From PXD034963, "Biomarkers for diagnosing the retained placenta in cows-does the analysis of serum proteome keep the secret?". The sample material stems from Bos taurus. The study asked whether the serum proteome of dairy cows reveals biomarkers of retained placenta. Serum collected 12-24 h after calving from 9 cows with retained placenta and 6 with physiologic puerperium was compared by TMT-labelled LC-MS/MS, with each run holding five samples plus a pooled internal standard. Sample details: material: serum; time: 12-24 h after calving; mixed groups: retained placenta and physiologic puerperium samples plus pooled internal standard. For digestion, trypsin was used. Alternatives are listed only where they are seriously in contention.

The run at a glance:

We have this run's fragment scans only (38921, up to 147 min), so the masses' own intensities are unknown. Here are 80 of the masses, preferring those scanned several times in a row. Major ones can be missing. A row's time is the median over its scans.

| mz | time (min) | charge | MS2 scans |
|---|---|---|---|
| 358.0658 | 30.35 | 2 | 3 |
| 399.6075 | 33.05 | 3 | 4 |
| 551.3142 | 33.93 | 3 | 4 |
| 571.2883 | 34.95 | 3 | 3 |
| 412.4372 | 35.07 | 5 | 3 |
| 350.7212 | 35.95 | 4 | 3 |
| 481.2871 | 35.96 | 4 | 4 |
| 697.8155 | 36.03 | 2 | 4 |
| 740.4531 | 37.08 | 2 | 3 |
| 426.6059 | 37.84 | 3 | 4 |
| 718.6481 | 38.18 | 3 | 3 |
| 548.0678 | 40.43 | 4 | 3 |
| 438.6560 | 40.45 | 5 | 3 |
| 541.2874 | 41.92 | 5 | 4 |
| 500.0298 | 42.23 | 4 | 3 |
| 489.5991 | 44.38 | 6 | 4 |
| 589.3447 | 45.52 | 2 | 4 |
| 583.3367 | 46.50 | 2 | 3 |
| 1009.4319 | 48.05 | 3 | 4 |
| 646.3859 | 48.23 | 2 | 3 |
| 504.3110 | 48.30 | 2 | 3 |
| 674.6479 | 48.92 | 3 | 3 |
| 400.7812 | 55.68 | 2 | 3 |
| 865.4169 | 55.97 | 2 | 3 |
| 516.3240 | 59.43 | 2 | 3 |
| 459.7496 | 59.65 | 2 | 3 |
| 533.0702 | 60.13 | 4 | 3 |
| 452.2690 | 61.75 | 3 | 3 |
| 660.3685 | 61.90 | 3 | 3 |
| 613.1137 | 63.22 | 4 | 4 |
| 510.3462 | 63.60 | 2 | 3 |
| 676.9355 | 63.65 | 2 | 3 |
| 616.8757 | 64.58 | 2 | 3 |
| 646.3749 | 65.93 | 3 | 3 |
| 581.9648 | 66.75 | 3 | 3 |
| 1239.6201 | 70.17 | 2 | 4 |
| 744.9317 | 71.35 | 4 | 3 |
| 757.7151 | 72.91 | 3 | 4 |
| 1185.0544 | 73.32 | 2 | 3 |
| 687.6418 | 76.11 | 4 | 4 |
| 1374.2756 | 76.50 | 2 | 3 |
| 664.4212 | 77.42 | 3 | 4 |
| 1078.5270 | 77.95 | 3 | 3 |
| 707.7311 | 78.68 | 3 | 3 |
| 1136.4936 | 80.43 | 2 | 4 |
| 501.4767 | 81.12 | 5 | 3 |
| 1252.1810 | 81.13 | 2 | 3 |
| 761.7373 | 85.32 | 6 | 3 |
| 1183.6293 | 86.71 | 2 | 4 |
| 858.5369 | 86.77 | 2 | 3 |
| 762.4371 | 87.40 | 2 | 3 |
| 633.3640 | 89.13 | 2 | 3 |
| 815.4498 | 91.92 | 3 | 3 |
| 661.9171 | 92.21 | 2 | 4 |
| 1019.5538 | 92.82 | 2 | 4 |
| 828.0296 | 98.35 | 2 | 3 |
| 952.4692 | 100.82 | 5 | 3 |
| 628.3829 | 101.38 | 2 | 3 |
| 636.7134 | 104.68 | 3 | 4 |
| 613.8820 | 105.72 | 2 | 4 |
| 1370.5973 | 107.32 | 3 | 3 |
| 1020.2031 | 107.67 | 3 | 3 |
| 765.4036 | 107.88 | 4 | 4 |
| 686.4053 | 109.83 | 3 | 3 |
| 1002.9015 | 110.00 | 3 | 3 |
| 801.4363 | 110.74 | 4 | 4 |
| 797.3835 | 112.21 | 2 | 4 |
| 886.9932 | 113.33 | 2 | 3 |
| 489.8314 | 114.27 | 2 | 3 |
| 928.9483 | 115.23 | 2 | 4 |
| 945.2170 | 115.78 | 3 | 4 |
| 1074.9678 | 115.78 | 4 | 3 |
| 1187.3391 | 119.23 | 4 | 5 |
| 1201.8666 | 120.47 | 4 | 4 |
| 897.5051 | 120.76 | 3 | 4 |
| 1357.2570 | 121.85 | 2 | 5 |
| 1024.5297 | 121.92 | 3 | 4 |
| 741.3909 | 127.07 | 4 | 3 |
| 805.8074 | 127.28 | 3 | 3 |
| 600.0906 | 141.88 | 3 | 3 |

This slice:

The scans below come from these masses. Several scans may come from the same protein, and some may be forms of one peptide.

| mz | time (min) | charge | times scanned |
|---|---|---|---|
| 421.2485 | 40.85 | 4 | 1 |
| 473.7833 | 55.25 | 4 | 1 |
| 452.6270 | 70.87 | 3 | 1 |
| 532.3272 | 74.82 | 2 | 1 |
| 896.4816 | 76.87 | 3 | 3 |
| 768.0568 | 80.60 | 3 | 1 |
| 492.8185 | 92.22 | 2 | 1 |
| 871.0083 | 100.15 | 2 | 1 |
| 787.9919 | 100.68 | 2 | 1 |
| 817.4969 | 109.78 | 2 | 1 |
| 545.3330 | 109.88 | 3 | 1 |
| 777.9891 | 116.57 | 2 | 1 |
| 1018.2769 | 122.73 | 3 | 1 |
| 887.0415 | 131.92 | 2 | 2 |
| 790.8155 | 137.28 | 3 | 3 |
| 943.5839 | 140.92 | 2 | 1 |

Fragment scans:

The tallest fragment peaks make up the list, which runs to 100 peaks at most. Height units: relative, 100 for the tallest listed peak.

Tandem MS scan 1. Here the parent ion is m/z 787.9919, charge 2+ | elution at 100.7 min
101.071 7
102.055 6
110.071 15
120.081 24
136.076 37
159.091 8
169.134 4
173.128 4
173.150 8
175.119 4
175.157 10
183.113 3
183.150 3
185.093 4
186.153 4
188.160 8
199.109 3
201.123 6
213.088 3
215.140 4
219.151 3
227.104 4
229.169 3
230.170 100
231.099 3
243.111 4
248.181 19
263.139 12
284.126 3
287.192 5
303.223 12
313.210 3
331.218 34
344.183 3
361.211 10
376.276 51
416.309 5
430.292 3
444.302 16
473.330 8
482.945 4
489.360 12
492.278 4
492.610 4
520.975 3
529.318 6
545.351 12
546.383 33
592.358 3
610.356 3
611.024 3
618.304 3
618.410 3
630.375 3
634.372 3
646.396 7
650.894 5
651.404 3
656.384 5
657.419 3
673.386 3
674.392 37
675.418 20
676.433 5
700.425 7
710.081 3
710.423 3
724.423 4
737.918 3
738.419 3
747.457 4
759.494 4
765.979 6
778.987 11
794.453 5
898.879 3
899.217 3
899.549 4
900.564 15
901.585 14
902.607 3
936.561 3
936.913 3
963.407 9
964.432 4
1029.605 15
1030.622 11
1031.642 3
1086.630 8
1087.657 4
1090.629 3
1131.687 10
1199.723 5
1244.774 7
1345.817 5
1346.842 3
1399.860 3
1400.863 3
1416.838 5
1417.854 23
Best hit: [TMT6plex]-TLTEILEGLK[TMT6plex]
Assignment confidence: 0.99
From: Serpin A3-1 (SERPINA3-1, Q9TTE1) (or a close relative)
Peak labels: y1 = 376.28, y2 = 489.36, y3 = 546.38, y4 = 675.42, y6 = 901.59, y8 = 1131.69, y9 = 1244.77, b1 = 331.22, b2 = 444.30, b3 = 545.35, b4 = 674.39, b6 = 900.56, b7 = 1029.61, b8 = 1086.63, b9 = 1199.72, y4-H2O = 657.42, b4-H2O = 656.38, a1 = 303.22, a2 = 416.31, a4 = 646.40, precursor-H2O²⁺ = 778.99, internal LTE = 344.18, imm(E) = 102.06, tag ion = 230.17

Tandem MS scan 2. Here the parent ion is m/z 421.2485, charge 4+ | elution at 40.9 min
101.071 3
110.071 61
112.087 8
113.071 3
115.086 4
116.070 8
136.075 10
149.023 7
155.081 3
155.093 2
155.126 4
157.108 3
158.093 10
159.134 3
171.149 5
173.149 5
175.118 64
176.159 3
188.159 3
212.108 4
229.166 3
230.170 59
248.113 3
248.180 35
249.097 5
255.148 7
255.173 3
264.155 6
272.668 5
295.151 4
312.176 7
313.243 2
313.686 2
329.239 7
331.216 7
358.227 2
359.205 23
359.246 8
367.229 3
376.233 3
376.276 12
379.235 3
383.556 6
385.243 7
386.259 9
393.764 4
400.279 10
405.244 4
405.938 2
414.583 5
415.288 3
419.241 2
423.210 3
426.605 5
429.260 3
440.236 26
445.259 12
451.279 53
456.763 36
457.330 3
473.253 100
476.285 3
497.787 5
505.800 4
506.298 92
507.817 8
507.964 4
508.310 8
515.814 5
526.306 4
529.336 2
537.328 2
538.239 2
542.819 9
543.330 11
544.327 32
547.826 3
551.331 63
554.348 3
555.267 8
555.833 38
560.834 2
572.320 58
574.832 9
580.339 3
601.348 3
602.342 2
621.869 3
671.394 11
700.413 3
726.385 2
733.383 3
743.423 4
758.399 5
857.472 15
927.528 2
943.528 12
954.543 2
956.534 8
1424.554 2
Best hit: [TMT6plex]-ENVVVK[TMT6plex]DQHR
Assignment confidence: 0.99
From: Serpin A3-1 (SERPINA3-1, Q9TTE1) (or a close relative)
Peak labels: y1 = 175.12, y2 = 312.18, y3 = 440.24, y4 = 555.27, y5²⁺ = 456.76, y6²⁺ = 506.30, y7²⁺ = 555.83, b2 = 473.25, b3 = 572.32, b4 = 671.39, b7²⁺ = 621.87, y1-H2O = 157.11, y1-NH3 = 158.09, y2-NH3 = 295.15, y3-NH3 = 423.21, y3-NH3²⁺ = 212.11, y4-NH3 = 538.24, y6-NH3²⁺ = 497.79, a1 = 331.22, a2 = 445.26, a3 = 544.33, internal VK[TMT6plex] = 457.33, internal K[TMT6plex]DQ = 601.35, internal VK[TMT6plex]DQ = 700.41, imm(Q) = 101.07, imm(H) = 110.07, imm(R-NH3) = 112.09, tag ion = 230.17

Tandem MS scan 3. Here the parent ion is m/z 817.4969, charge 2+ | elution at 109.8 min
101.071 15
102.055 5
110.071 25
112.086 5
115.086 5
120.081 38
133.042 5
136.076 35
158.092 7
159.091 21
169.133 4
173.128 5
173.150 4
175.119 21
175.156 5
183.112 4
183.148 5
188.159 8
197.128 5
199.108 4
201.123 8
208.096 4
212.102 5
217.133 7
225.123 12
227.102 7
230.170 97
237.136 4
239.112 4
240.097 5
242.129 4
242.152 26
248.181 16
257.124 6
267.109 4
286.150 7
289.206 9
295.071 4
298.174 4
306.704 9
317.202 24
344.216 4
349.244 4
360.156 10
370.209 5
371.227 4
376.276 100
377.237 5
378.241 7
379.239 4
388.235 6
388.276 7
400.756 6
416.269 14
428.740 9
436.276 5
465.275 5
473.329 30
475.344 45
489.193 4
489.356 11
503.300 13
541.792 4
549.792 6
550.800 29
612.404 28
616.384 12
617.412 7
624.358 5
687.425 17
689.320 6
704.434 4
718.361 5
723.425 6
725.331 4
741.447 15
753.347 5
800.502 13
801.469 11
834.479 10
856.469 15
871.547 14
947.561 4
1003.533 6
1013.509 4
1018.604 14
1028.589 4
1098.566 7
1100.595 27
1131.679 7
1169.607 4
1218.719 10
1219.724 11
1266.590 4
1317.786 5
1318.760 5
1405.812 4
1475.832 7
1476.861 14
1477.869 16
Best hit: [TMT6plex]-SVSIALAFLSLGAR
Assignment confidence: 0.99
From: Serpin A3-1 (SERPINA3-1, Q9TTE1) (or a close relative)
Peak labels: y1 = 175.12, y8 = 834.48, y9 = 947.56, y13 = 1317.79, b1 = 317.20, b2 = 416.27, b3 = 503.30, b4 = 616.38, b5 = 687.43, b6 = 800.50, b7 = 871.55, b8 = 1018.60, b9 = 1131.68, b10 = 1218.72, y1-NH3 = 158.09, y3-NH3 = 286.15, y9-H2O²⁺ = 465.28, a1 = 289.21, a2 = 388.28, internal VSIA = 371.23, imm(R-NH3) = 112.09, imm(F) = 120.08, tag ion = 230.17, b10 iso1 = 1219.72

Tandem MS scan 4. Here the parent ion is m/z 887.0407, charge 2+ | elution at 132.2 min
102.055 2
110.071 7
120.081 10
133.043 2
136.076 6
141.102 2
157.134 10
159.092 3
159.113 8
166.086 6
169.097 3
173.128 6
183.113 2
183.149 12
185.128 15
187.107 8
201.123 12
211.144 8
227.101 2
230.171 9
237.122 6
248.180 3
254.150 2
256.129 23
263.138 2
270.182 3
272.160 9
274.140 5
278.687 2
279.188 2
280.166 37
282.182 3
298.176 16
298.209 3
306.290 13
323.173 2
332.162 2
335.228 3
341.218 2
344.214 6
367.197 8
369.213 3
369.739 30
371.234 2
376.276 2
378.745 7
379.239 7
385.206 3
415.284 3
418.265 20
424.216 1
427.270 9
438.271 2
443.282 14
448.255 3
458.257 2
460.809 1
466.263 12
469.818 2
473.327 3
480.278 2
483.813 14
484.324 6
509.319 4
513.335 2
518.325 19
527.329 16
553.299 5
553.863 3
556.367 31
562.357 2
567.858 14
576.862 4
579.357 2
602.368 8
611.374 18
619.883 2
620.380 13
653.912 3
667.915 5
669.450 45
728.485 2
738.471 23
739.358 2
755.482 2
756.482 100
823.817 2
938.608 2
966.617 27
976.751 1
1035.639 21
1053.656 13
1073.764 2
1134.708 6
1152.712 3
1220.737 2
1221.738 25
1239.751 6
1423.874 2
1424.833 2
Best hit: [TMT6plex]-NVILSPLSVSIALAF
Assignment confidence: 0.99
From: Serpin A3-1 (SERPINA3-1, Q9TTE1) (or a close relative)
Peak labels: y1 = 166.09, y2 = 237.12, b1 = 344.21, b2 = 443.28, b3 = 556.37, b4 = 669.45, b5 = 756.48, b7 = 966.62, b8 = 1053.66, b9 = 1152.71, b10 = 1239.75, b12 = 1423.87, b5-H2O = 738.47, b8-H2O = 1035.64, b9-H2O = 1134.71, b10-H2O = 1221.74, a2 = 415.28, a5 = 728.49, internal IA-CO = 157.13, internal SV-CO = 159.11, internal SV-H2O = 169.10, internal LS-CO = 173.13, internal LS-H2O = 183.11, internal PL-CO = 183.15, internal IA = 185.13, internal SV = 187.11, internal LS = 201.12, internal PL = 211.14, internal SIA-H2O = 254.15, internal SVS-H2O = 256.13, internal SIA = 272.16, internal SVS = 274.14, internal LSP-H2O = 280.17, internal LSP = 298.18, internal SPLS = 385.21, imm(F) = 120.08, tag ion = 230.17

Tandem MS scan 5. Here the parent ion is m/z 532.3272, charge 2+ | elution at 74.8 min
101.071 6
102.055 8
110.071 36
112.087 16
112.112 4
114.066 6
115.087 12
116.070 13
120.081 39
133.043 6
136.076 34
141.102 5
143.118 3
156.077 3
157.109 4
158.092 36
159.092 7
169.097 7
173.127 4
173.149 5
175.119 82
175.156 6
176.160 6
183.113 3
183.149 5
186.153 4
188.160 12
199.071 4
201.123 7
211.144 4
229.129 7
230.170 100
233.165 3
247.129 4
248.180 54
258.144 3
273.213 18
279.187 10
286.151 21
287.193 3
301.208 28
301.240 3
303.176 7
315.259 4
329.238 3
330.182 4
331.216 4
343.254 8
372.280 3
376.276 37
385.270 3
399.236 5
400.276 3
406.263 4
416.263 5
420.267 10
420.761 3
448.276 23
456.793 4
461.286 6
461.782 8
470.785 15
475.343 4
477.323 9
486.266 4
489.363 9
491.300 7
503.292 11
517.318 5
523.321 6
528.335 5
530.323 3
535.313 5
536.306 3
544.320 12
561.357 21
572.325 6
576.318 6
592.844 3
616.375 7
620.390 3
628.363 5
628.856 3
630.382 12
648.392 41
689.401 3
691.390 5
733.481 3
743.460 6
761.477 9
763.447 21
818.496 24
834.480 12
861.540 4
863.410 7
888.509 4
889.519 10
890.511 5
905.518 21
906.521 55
Against scan 3, this peptide measures about 570.34 Da lighter. Shared peaks include that scan's y1. Shifted by that mass: scan 3's b7 to 301.21 (b1 here), b8 to 448.28 (b2 here), b10 to 648.39 (b4 here).
Best hit: [TMT6plex]-AFLSLGAR
Assignment confidence: 0.99
From: Serpin A3-1 (SERPINA3-1, Q9TTE1) (or a close relative)
Peak labels: y1 = 175.12, y3 = 303.18, y4 = 416.26, y5 = 503.29, y6 = 616.38, y7 = 763.45, b1 = 301.21, b2 = 448.28, b3 = 561.36, b4 = 648.39, b5 = 761.48, b6 = 818.50, b7 = 889.52, y1-H2O = 157.11, y1-NH3 = 158.09, y2-NH3 = 229.13, y3-NH3 = 286.15, y4-NH3 = 399.24, y5-NH3 = 486.27, b4-H2O = 630.38, b5-H2O = 743.46, a1 = 273.21, a5 = 733.48, a7 = 861.54, precursor-H2O²⁺ = 523.32, internal SLG = 258.14, imm(R-NH3) = 112.09, imm(F) = 120.08, tag ion = 230.17

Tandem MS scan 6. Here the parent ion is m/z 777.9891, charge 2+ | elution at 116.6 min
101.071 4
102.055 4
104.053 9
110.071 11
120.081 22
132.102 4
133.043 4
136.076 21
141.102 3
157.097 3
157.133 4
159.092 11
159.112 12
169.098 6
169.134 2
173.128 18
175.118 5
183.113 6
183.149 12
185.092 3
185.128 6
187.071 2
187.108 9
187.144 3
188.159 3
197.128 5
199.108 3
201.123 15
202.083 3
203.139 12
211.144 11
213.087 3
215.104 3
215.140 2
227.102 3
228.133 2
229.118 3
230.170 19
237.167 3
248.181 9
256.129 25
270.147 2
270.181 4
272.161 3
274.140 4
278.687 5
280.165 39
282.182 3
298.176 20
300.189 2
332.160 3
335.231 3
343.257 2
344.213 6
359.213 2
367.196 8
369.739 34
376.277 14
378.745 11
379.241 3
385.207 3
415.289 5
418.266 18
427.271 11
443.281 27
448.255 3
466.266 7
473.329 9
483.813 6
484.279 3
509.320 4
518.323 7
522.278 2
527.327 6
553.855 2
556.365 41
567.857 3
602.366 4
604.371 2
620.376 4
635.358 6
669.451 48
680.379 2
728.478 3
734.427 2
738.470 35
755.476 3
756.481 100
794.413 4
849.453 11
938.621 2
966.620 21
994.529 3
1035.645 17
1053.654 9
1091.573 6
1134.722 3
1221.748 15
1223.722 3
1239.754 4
Compared with scan 4, this peptide measures about 218.10 Da lighter. The peaks in common include scan 4's b1, b2, b3, b4, b5, b7, b8 and b10.
Best hit: [TMT6plex]-NVILSPLSVSIAL
Assignment confidence: 0.99
From: Serpin A3-1 (SERPINA3-1, Q9TTE1) (or a close relative)
Peak labels: y1 = 132.10, y2 = 203.14, b1 = 344.21, b2 = 443.28, b3 = 556.37, b4 = 669.45, b5 = 756.48, b7 = 966.62, b8 = 1053.65, b10 = 1239.75, y2-H2O = 185.13, b5-H2O = 738.47, b8-H2O = 1035.65, b10-H2O = 1221.75, a2 = 415.29, a7 = 938.62, internal SVS-H2O = 256.13, internal SIA = 272.16, internal SVS = 274.14, internal LSP-H2O = 280.17, internal LSP = 298.18, internal SPLS = 385.21, internal PLSVS = 484.28, tag ion = 230.17

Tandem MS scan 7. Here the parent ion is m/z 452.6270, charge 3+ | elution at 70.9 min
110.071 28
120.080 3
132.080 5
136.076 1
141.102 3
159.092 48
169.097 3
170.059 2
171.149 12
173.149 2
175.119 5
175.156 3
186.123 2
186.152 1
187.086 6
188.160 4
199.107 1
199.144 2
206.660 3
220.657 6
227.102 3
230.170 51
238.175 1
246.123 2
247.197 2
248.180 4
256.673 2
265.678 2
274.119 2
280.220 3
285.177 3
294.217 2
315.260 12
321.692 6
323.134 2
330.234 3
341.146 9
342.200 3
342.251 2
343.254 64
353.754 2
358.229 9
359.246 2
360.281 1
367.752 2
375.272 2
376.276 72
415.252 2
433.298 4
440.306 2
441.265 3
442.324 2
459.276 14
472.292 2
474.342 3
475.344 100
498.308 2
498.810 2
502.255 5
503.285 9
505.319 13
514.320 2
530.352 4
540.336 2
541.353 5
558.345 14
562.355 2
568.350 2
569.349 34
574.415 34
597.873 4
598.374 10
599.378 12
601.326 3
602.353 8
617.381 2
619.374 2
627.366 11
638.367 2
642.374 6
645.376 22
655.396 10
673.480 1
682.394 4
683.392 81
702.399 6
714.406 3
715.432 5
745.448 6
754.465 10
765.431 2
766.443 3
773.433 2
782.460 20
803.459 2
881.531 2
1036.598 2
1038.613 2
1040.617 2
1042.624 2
Best hit: [TMT6plex]-LPENVVVK[TMT6plex]
Assignment confidence: 0.99
From: Serpin A3-1 (SERPINA3-1, Q9TTE1) (or a close relative)
Peak labels: y1 = 376.28, y2 = 475.34, y2²⁺ = 238.18, y3 = 574.42, y4 = 673.48, b1 = 343.25, b2 = 440.31, b3 = 569.35, b4 = 683.39, b5 = 782.46, b6 = 881.53, y1-NH3 = 359.25, y7-H2O²⁺ = 498.31, b5-NH3 = 765.43, a1 = 315.26, a3 = 541.35, a4 = 655.40, a5 = 754.47, internal VV-CO = 171.15, internal PE-CO = 199.11, internal VV = 199.14, internal PE = 227.10, internal PEN-H2O = 323.13, internal PEN = 341.15, tag ion = 230.17, y7-H2O²⁺ iso1 = 498.81

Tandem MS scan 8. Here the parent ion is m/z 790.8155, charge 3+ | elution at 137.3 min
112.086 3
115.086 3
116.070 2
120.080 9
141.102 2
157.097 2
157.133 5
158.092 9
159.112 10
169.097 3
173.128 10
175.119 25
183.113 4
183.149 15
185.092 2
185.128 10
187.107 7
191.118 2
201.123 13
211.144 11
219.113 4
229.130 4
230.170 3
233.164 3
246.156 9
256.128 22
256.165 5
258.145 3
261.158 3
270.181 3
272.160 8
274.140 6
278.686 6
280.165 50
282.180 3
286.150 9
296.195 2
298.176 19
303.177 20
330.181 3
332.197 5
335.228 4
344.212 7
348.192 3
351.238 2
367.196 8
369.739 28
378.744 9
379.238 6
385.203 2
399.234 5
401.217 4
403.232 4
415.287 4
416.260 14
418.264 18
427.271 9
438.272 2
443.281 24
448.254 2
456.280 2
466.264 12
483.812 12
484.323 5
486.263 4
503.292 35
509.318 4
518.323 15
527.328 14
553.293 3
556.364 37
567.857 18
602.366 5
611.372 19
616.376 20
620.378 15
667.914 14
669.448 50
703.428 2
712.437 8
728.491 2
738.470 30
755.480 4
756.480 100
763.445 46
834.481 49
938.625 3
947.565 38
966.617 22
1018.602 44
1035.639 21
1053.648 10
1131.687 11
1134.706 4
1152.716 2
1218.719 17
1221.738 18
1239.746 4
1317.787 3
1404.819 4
Relative to scan 4, this peptide measures about 597.36 Da heavier. Recurring here: scan 4's b2, b3, b4, b5, b7, b8, b9 and b10. Moved by the same mass: that scan's y1 to 763.45 (y7 here), y2 to 834.48 (y8 here).
Best hit: [TMT6plex]-NVILSPLSVSIALAFLSLGAR
Assignment confidence: 0.99
From: Serpin A3-1 (SERPINA3-1, Q9TTE1) (or a close relative)
Peak labels: y1 = 175.12, y2 = 246.16, y3 = 303.18, y4 = 416.26, y5 = 503.29, y6 = 616.38, y7 = 763.45, y8 = 834.48, y9 = 947.57, y10 = 1018.60, y11 = 1131.69, y12 = 1218.72, y13 = 1317.79, y14 = 1404.82, b1 = 344.21, b2 = 443.28, b3 = 556.36, b4 = 669.45, b5 = 756.48, b7 = 966.62, b8 = 1053.65, b9 = 1152.72, b10 = 1239.75, y1-NH3 = 158.09, y2-NH3 = 229.13, y3-NH3 = 286.15, y4-NH3 = 399.23, y5-NH3 = 486.26, b5-H2O = 738.47, b8-H2O = 1035.64, b9-H2O = 1134.71, b10-H2O = 1221.74, a2 = 415.29, a7 = 938.63, internal SP-CO = 157.10, internal IA-CO = 157.13, internal SV-CO = 159.11, internal SV-H2O = 169.10, internal LS-CO = 173.13, internal LS-H2O = 183.11, internal PL-CO = 183.15, internal SP = 185.09, internal IA = 185.13, internal SV = 187.11, internal AF-CO = 191.12, internal LS = 201.12, internal PL = 211.14, internal AF = 219.11, internal FL-CO = 233.16, internal SVS-H2O = 256.13, internal ALA = 256.17, internal SLG = 258.15, internal FL = 261.16, internal SIA = 272.16, internal SVS = 274.14, internal LSP-H2O = 280.17, internal LSP = 298.18, internal FLS-H2O = 330.18, internal LAF = 332.20, internal FLS = 348.19, internal ALAF = 403.23, imm(R-NH3) = 112.09, imm(F) = 120.08, tag ion = 230.17

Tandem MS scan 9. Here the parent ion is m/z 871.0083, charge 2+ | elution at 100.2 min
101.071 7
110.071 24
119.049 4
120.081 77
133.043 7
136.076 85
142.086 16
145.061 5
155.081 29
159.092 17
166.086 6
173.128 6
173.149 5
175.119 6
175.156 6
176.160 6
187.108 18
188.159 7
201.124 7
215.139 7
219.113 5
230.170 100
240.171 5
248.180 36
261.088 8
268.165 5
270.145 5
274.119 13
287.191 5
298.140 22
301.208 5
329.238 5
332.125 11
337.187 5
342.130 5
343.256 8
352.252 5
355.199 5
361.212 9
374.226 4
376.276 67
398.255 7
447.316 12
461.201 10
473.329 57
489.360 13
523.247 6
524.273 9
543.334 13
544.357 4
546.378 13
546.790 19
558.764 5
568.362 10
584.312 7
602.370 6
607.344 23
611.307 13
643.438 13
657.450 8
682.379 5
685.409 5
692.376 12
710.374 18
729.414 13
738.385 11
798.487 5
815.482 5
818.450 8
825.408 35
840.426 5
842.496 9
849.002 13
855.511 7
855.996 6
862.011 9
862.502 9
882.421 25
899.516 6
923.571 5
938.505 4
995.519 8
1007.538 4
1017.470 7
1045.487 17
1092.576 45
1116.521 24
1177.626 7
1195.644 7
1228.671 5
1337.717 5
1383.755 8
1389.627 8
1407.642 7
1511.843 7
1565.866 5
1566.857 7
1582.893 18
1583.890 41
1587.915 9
Best hit: [TMT6plex]-GSTLTEILEGLK[TMT6plex] + a sodium ion in place of a proton (+21.982 Da) (site open)
Assignment confidence: 0.40
From: Serpin A3-1 (SERPINA3-1, Q9TTE1) (or a close relative), if the peptide is right
Peak labels: y1 = 376.28, y2 = 489.36, y3 = 546.38, y6 = 923.57, b1 = 287.19, b2 = 374.23, b6 = 818.45, b9 = 1195.64, b9-H2O = 1177.63, precursor-H2O²⁺ = 862.01, precursor-NH3²⁺ = 862.50, tag ion = 230.17

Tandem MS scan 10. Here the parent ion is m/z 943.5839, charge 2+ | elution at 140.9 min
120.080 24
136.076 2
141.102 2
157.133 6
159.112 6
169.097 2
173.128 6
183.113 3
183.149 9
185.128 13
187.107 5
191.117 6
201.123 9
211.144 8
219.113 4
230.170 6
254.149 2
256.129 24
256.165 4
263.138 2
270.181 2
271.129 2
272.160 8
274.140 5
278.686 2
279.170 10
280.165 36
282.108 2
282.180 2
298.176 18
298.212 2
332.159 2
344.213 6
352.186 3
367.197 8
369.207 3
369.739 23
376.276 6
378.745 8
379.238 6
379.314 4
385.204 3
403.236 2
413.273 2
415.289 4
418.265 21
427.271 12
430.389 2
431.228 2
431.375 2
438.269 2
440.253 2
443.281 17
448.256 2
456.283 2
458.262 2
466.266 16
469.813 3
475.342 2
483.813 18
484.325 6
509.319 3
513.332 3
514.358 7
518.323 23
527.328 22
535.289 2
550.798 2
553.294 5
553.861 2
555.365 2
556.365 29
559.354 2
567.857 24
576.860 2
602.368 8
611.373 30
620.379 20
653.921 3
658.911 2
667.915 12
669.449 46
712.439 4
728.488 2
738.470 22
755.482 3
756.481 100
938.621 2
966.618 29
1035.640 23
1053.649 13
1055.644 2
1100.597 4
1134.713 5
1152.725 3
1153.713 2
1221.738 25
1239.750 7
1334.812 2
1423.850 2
Compared with scan 4, the neutral mass is about 113.09 Da heavier. The peaks in common include scan 4's b2, b3, b4, b5, b7, b8, b9 and b10. Shifted by that mass: scan 4's y1 to 279.17 (y2 here).
Best hit: [TMT6plex]-NVILSPLSVSIALAFL
Assignment confidence: 0.99
From: Serpin A3-1 (SERPINA3-1, Q9TTE1) (or a close relative)
Peak labels: y2 = 279.17, b1 = 344.21, b2 = 443.28, b3 = 556.37, b4 = 669.45, b5 = 756.48, b7 = 966.62, b8 = 1053.65, b9 = 1152.73, b10 = 1239.75, b5-H2O = 738.47, b8-H2O = 1035.64, b9-H2O = 1134.71, b10-H2O = 1221.74, b11-H2O = 1334.81, a2 = 415.29, a5 = 728.49, a7 = 938.62, internal SIA-H2O = 254.15, internal SVS-H2O = 256.13, internal ALA = 256.17, internal SIA = 272.16, internal SVS = 274.14, internal LSP-H2O = 280.17, internal LSP = 298.18, internal IAL = 298.21, internal ALAF = 403.24, internal VILS = 413.27, imm(F) = 120.08, tag ion = 230.17

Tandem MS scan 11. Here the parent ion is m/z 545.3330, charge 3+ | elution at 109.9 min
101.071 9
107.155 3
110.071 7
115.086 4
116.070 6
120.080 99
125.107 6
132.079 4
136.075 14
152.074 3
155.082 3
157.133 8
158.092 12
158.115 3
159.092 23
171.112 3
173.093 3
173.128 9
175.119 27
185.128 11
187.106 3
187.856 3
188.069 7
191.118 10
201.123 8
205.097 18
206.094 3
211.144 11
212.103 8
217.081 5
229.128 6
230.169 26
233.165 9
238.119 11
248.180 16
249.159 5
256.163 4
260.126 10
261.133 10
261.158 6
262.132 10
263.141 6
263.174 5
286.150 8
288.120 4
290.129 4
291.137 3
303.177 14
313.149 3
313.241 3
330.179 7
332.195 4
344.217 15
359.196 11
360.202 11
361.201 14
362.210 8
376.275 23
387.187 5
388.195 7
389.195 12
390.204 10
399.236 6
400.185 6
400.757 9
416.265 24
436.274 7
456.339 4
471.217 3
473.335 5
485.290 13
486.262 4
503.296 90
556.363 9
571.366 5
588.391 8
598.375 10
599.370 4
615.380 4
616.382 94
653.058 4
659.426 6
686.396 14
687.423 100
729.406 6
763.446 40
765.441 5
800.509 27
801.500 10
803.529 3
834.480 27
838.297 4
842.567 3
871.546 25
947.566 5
Same neutral mass as scan 3, in a different charge state and at about the same time. The peaks in common include that scan's b3, b4, b5, b6, b7, y1, y8 and y9.
Best hit: [TMT6plex]-SVSIALAFLSLGAR
Assignment confidence: 0.99
From: Serpin A3-1 (SERPINA3-1, Q9TTE1) (or a close relative)
Peak labels: y1 = 175.12, y3 = 303.18, y7 = 763.45, y8 = 834.48, y9 = 947.57, b2 = 416.27, b3 = 503.30, b4 = 616.38, b5 = 687.42, b6 = 800.51, b7 = 871.55, y1-NH3 = 158.09, y2-NH3 = 229.13, y3-NH3 = 286.15, y4-NH3 = 399.24, y5-NH3 = 486.26, b3-H2O = 485.29, b4-H2O = 598.38, a4 = 588.39, a5 = 659.43, internal IA-CO = 157.13, internal LG = 171.11, internal SI-CO = 173.13, internal IA = 185.13, internal VS = 187.11, internal SI = 201.12, internal FL-CO = 233.17, internal ALA = 256.16, internal FL = 261.16, internal LAF = 332.20, imm(F) = 120.08, tag ion = 230.17

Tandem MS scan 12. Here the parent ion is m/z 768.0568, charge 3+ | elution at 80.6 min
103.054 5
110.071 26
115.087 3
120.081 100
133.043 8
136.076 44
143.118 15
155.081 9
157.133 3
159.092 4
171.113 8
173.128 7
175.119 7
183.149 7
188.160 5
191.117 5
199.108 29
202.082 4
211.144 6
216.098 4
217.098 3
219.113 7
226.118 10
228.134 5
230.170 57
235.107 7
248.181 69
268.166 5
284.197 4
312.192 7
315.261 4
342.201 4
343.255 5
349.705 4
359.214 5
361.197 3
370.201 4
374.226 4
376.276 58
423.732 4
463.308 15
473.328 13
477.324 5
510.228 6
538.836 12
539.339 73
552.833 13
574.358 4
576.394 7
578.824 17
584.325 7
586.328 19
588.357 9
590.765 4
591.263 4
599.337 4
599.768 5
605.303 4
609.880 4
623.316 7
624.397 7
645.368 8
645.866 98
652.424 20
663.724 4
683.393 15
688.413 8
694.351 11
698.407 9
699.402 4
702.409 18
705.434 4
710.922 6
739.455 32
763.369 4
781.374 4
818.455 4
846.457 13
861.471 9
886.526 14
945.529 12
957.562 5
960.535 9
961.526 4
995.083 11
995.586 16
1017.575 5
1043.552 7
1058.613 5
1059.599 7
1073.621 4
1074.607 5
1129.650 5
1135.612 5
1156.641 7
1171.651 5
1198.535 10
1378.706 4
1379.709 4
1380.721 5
Best hit: VDGHTLASSNTDFAFSLYK[TMT6plex]
Assignment confidence: 0.99
From: Serpin A3-1 (SERPINA3-1, Q9TTE1) (or a close relative)
Peak labels: y1 = 376.28, y2 = 539.34, y3 = 652.42, y4 = 739.46, y5 = 886.53, y6 = 957.56, b5 = 510.23, b6 = 623.32, b7 = 694.35, b12 = 1198.54, b12²⁺ = 599.77, b6-H2O = 605.30, b8-H2O = 763.37, b12-H2O²⁺ = 590.77, b12-NH3²⁺ = 591.26, imm(H) = 110.07, imm(F) = 120.08, imm(Y) = 136.08, tag ion = 230.17

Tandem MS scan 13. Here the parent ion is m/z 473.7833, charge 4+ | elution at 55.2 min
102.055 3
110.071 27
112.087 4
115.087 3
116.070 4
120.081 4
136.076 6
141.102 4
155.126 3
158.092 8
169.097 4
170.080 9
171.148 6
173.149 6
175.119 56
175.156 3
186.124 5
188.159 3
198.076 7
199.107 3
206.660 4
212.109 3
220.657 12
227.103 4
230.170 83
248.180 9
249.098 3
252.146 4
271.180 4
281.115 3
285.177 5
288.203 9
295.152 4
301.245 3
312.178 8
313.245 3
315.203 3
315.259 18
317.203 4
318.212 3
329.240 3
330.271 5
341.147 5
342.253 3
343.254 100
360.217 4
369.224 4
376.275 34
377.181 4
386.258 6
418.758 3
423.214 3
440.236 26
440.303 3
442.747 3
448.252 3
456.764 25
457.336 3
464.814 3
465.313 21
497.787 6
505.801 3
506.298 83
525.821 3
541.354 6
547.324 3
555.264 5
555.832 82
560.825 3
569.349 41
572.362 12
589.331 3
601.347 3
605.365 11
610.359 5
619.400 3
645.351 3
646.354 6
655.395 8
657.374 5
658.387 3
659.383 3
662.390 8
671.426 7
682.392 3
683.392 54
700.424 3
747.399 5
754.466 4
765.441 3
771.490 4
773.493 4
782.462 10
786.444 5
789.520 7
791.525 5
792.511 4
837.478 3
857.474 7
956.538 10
Compared with scan 2, this peptide measures about 210.14 Da heavier. Recurring here: scan 2's y1, y2, y3, y4, y5²⁺, y6²⁺ and y7²⁺. Moved by the same mass: that scan's b2 to 683.39 (b4 here), b3 to 782.46 (b5 here).
Best hit: [TMT6plex]-LPENVVVK[TMT6plex]DQHR
Assignment confidence: 0.99
From: Serpin A3-1 (SERPINA3-1, Q9TTE1) (or a close relative)
Peak labels: y1 = 175.12, y2 = 312.18, y3 = 440.24, y4 = 555.26, y5²⁺ = 456.76, y6²⁺ = 506.30, y7²⁺ = 555.83, y8²⁺ = 605.37, y9²⁺ = 662.39, b1 = 343.25, b2 = 440.30, b3 = 569.35, b4 = 683.39, b5 = 782.46, y1-NH3 = 158.09, y2-NH3 = 295.15, y3-NH3 = 423.21, y3-NH3²⁺ = 212.11, y5-NH3²⁺ = 448.25, y6-NH3²⁺ = 497.79, y7-NH3²⁺ = 547.32, b5-NH3 = 765.44, a1 = 315.26, a3 = 541.35, a4 = 655.40, a5 = 754.47, internal PE-CO = 199.11, internal PE = 227.10, internal PEN = 341.15, internal VK[TMT6plex] = 457.34, internal VK[TMT6plex]D = 572.36, internal K[TMT6plex]DQ = 601.35, internal VVK[TMT6plex]D = 671.43, imm(E) = 102.06, imm(H) = 110.07, imm(R-NH3) = 112.09, tag ion = 230.17

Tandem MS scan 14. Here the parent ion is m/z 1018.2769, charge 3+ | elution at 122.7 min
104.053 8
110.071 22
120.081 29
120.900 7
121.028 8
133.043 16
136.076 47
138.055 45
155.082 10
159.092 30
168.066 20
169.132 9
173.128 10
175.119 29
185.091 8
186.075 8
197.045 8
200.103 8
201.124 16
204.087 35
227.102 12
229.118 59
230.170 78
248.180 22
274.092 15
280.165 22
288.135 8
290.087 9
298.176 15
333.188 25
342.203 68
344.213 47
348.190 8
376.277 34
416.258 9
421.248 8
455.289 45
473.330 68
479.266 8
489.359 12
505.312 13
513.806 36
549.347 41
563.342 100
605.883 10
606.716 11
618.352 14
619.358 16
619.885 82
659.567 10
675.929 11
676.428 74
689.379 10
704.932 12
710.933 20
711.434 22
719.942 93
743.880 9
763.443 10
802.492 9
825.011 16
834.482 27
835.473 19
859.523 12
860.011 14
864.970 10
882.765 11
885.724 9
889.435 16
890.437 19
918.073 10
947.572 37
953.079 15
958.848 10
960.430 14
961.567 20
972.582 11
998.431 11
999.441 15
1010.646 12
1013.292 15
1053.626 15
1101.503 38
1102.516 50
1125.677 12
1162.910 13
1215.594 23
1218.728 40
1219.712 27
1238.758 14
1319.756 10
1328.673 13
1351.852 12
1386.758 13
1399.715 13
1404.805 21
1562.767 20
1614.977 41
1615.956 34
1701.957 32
Compared with scan 8, this peptide measures about 682.38 Da heavier. Recurring here: that scan's b1, y1, y4, y7, y8, y9, y12 and y14. Shifted by that mass: that scan's b2 to 1125.68 (b6 here), b3 to 1238.76 (b7 here), b4 to 1351.85 (b8 here).
Best hit: [TMT6plex]-NPNK[TMT6plex]NVILSPLSVSIALAFLSLGAR
Assignment confidence: 0.99
From: Serpin A3-1 (SERPINA3-1, Q9TTE1) (or a close relative)
Peak labels: y1 = 175.12, y4 = 416.26, y7 = 763.44, y8 = 834.48, y9 = 947.57, y12 = 1218.73, y14 = 1404.81, y16 = 1614.98, y17 = 1701.96, b1 = 344.21, b5²⁺ = 513.81, b6 = 1125.68, b6²⁺ = 563.34, b7 = 1238.76, b7²⁺ = 619.89, b8 = 1351.85, b8²⁺ = 676.43, b9²⁺ = 719.94, b11²⁺ = 825.01, b13²⁺ = 918.07, b14²⁺ = 961.57, b16²⁺ = 1053.63, b9-H2O²⁺ = 710.93, b9-NH3²⁺ = 711.43, b12-H2O²⁺ = 859.52, b12-NH3²⁺ = 860.01, b14-NH3²⁺ = 953.08, internal LSP-H2O = 280.17, internal LSP = 298.18, internal FLS = 348.19, imm(F) = 120.08, tag ion = 230.17

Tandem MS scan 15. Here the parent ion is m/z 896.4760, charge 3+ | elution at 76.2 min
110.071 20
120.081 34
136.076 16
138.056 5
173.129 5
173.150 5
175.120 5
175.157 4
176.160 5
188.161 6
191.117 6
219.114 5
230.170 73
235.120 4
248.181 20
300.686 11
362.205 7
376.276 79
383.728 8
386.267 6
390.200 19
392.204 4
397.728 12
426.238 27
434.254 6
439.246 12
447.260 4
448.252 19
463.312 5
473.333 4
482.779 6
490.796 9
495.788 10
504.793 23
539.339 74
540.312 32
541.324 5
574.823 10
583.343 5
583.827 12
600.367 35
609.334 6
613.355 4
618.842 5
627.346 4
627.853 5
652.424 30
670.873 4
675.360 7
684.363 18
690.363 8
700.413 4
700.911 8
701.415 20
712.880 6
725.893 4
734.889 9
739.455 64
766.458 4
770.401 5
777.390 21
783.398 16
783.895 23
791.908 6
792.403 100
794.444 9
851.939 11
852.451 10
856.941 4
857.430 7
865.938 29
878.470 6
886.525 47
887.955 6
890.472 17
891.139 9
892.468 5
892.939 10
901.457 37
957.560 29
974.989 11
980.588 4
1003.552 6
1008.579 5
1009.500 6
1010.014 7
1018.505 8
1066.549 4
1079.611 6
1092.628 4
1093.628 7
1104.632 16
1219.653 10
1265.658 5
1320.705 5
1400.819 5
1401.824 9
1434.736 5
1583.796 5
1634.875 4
Relative to scan 12, the neutral mass is about 385.26 Da heavier. Recurring here: that scan's y1, y2, y3, y4, y5 and y6. Shifted by that mass, divided by the ion's charge: that scan's b6 to 1008.58 (b7 here), b7 to 1079.61 (b8 here), b12 to 1583.80 (b13 here), b12²⁺ to 792.40 (b13²⁺ here).
Best hit: [TMT6plex]-RVDGHTLASSNTDFAFSLYK[TMT6plex]
Assignment confidence: 0.99
From: Serpin A3-1 (SERPINA3-1, Q9TTE1) (or a close relative)
Peak labels: y1 = 376.28, y2 = 539.34, y3 = 652.42, y4 = 739.46, y5 = 886.53, y6 = 957.56, y7 = 1104.63, y8 = 1219.65, y9 = 1320.71, y10 = 1434.74, b1 = 386.27, b3 = 600.37, b3²⁺ = 300.69, b5 = 794.44, b5²⁺ = 397.73, b6²⁺ = 448.25, b7 = 1008.58, b7²⁺ = 504.79, b8 = 1079.61, b8²⁺ = 540.31, b9²⁺ = 583.83, b10²⁺ = 627.35, b11²⁺ = 684.36, b12²⁺ = 734.89, b13 = 1583.80, b13²⁺ = 792.40, b14²⁺ = 865.94, b15²⁺ = 901.46, b16²⁺ = 974.99, b17²⁺ = 1018.51, b3-NH3 = 583.34, b6-NH3 = 878.47, b6-H2O²⁺ = 439.25, b7-H2O²⁺ = 495.79, b9-H2O²⁺ = 574.82, b11-H2O²⁺ = 675.36, b13-H2O²⁺ = 783.40, b13-NH3²⁺ = 783.90, b14-NH3²⁺ = 857.43, b15-NH3²⁺ = 892.94, b17-H2O²⁺ = 1009.50, a7 = 980.59, precursor-H2O³⁺ = 890.47, internal FA-CO = 191.12, internal FA = 219.11, imm(H) = 110.07, imm(F) = 120.08, imm(Y) = 136.08, tag ion = 230.17, b10²⁺ iso1 = 627.85

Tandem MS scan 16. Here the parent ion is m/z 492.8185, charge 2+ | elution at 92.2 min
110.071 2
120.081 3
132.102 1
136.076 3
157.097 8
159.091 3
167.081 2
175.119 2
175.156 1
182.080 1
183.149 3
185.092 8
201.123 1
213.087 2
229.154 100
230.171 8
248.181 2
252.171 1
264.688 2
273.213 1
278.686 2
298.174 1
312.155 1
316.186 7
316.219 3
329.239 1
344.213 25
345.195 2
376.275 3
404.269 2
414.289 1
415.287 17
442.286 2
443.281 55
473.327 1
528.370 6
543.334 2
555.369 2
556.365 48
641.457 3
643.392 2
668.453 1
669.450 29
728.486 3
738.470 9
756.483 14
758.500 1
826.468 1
Best hit: [TMT6plex]-NVILSPL
Assignment confidence: 0.50
Other candidates: [TMT6plex]-NVLLSPL (confidence 0.50)
Leucine and isoleucine cannot be told apart here.
From: Serpin A3-1 (SERPINA3-1, Q9TTE1) (or a close relative)
Peak labels (first sequence): y1 = 132.10, y2 = 229.15, y3 = 316.19, b1 = 344.21, b2 = 443.28, b3 = 556.37, b4 = 669.45, b5 = 756.48, y3-H2O = 298.17, b5-H2O = 738.47, a1 = 316.22, a2 = 415.29, a3 = 528.37, a4 = 641.46, a5 = 728.49, internal SP-CO = 157.10, internal SP-H2O = 167.08, internal SP = 185.09, internal LS = 201.12, tag ion = 230.17

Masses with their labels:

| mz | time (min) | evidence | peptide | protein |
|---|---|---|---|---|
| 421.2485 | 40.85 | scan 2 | [TMT6plex]-ENVVVK[TMT6plex]DQHR | SERPINA3-1 (or a close relative) |
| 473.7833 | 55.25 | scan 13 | [TMT6plex]-LPENVVVK[TMT6plex]DQHR | SERPINA3-1 (or a close relative) |
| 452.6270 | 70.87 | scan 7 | [TMT6plex]-LPENVVVK[TMT6plex] | SERPINA3-1 (or a close relative) |
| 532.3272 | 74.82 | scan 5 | [TMT6plex]-AFLSLGAR | SERPINA3-1 (or a close relative) |
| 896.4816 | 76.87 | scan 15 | [TMT6plex]-RVDGHTLASSNTDFAFSLYK[TMT6plex] | SERPINA3-1 (or a close relative) |
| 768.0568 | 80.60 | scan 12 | VDGHTLASSNTDFAFSLYK[TMT6plex] | SERPINA3-1 (or a close relative) |
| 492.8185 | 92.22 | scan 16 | [TMT6plex]-NVILSPL (I or L uncertain) | SERPINA3-1 (or a close relative) |
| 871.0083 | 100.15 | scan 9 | [TMT6plex]-GSTLTEILEGLK[TMT6plex] plus a sodium ion in place of a proton (+21.982 Da), site not determined (only a guess) | SERPINA3-1 (or a close relative), if the peptide is right |
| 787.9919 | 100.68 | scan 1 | [TMT6plex]-TLTEILEGLK[TMT6plex] | SERPINA3-1 (or a close relative) |
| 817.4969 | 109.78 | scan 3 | [TMT6plex]-SVSIALAFLSLGAR | SERPINA3-1 (or a close relative) |
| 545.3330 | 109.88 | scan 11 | [TMT6plex]-SVSIALAFLSLGAR | SERPINA3-1 (or a close relative) |
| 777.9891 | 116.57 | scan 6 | [TMT6plex]-NVILSPLSVSIAL | SERPINA3-1 (or a close relative) |
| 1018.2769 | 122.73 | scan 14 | [TMT6plex]-NPNK[TMT6plex]NVILSPLSVSIALAFLSLGAR | SERPINA3-1 (or a close relative) |
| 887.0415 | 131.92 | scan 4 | [TMT6plex]-NVILSPLSVSIALAF | SERPINA3-1 (or a close relative) |
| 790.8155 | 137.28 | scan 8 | [TMT6plex]-NVILSPLSVSIALAFLSLGAR | SERPINA3-1 (or a close relative) |
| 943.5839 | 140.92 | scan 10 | [TMT6plex]-NVILSPLSVSIALAFL | SERPINA3-1 (or a close relative) |

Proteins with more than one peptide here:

- Scans 1, 2, 3, 4, 5, 6, 7, 8, 10, 11, 12, 13, 14, 15 and 16: 14 peptides of Serpin A3-1 (SERPINA3-1, Q9TTE1). These scans cover residues 25-56, 62-86 and 89-98 of its 411 residues. Each could also come from a close relative. Scan 9 may belong here too.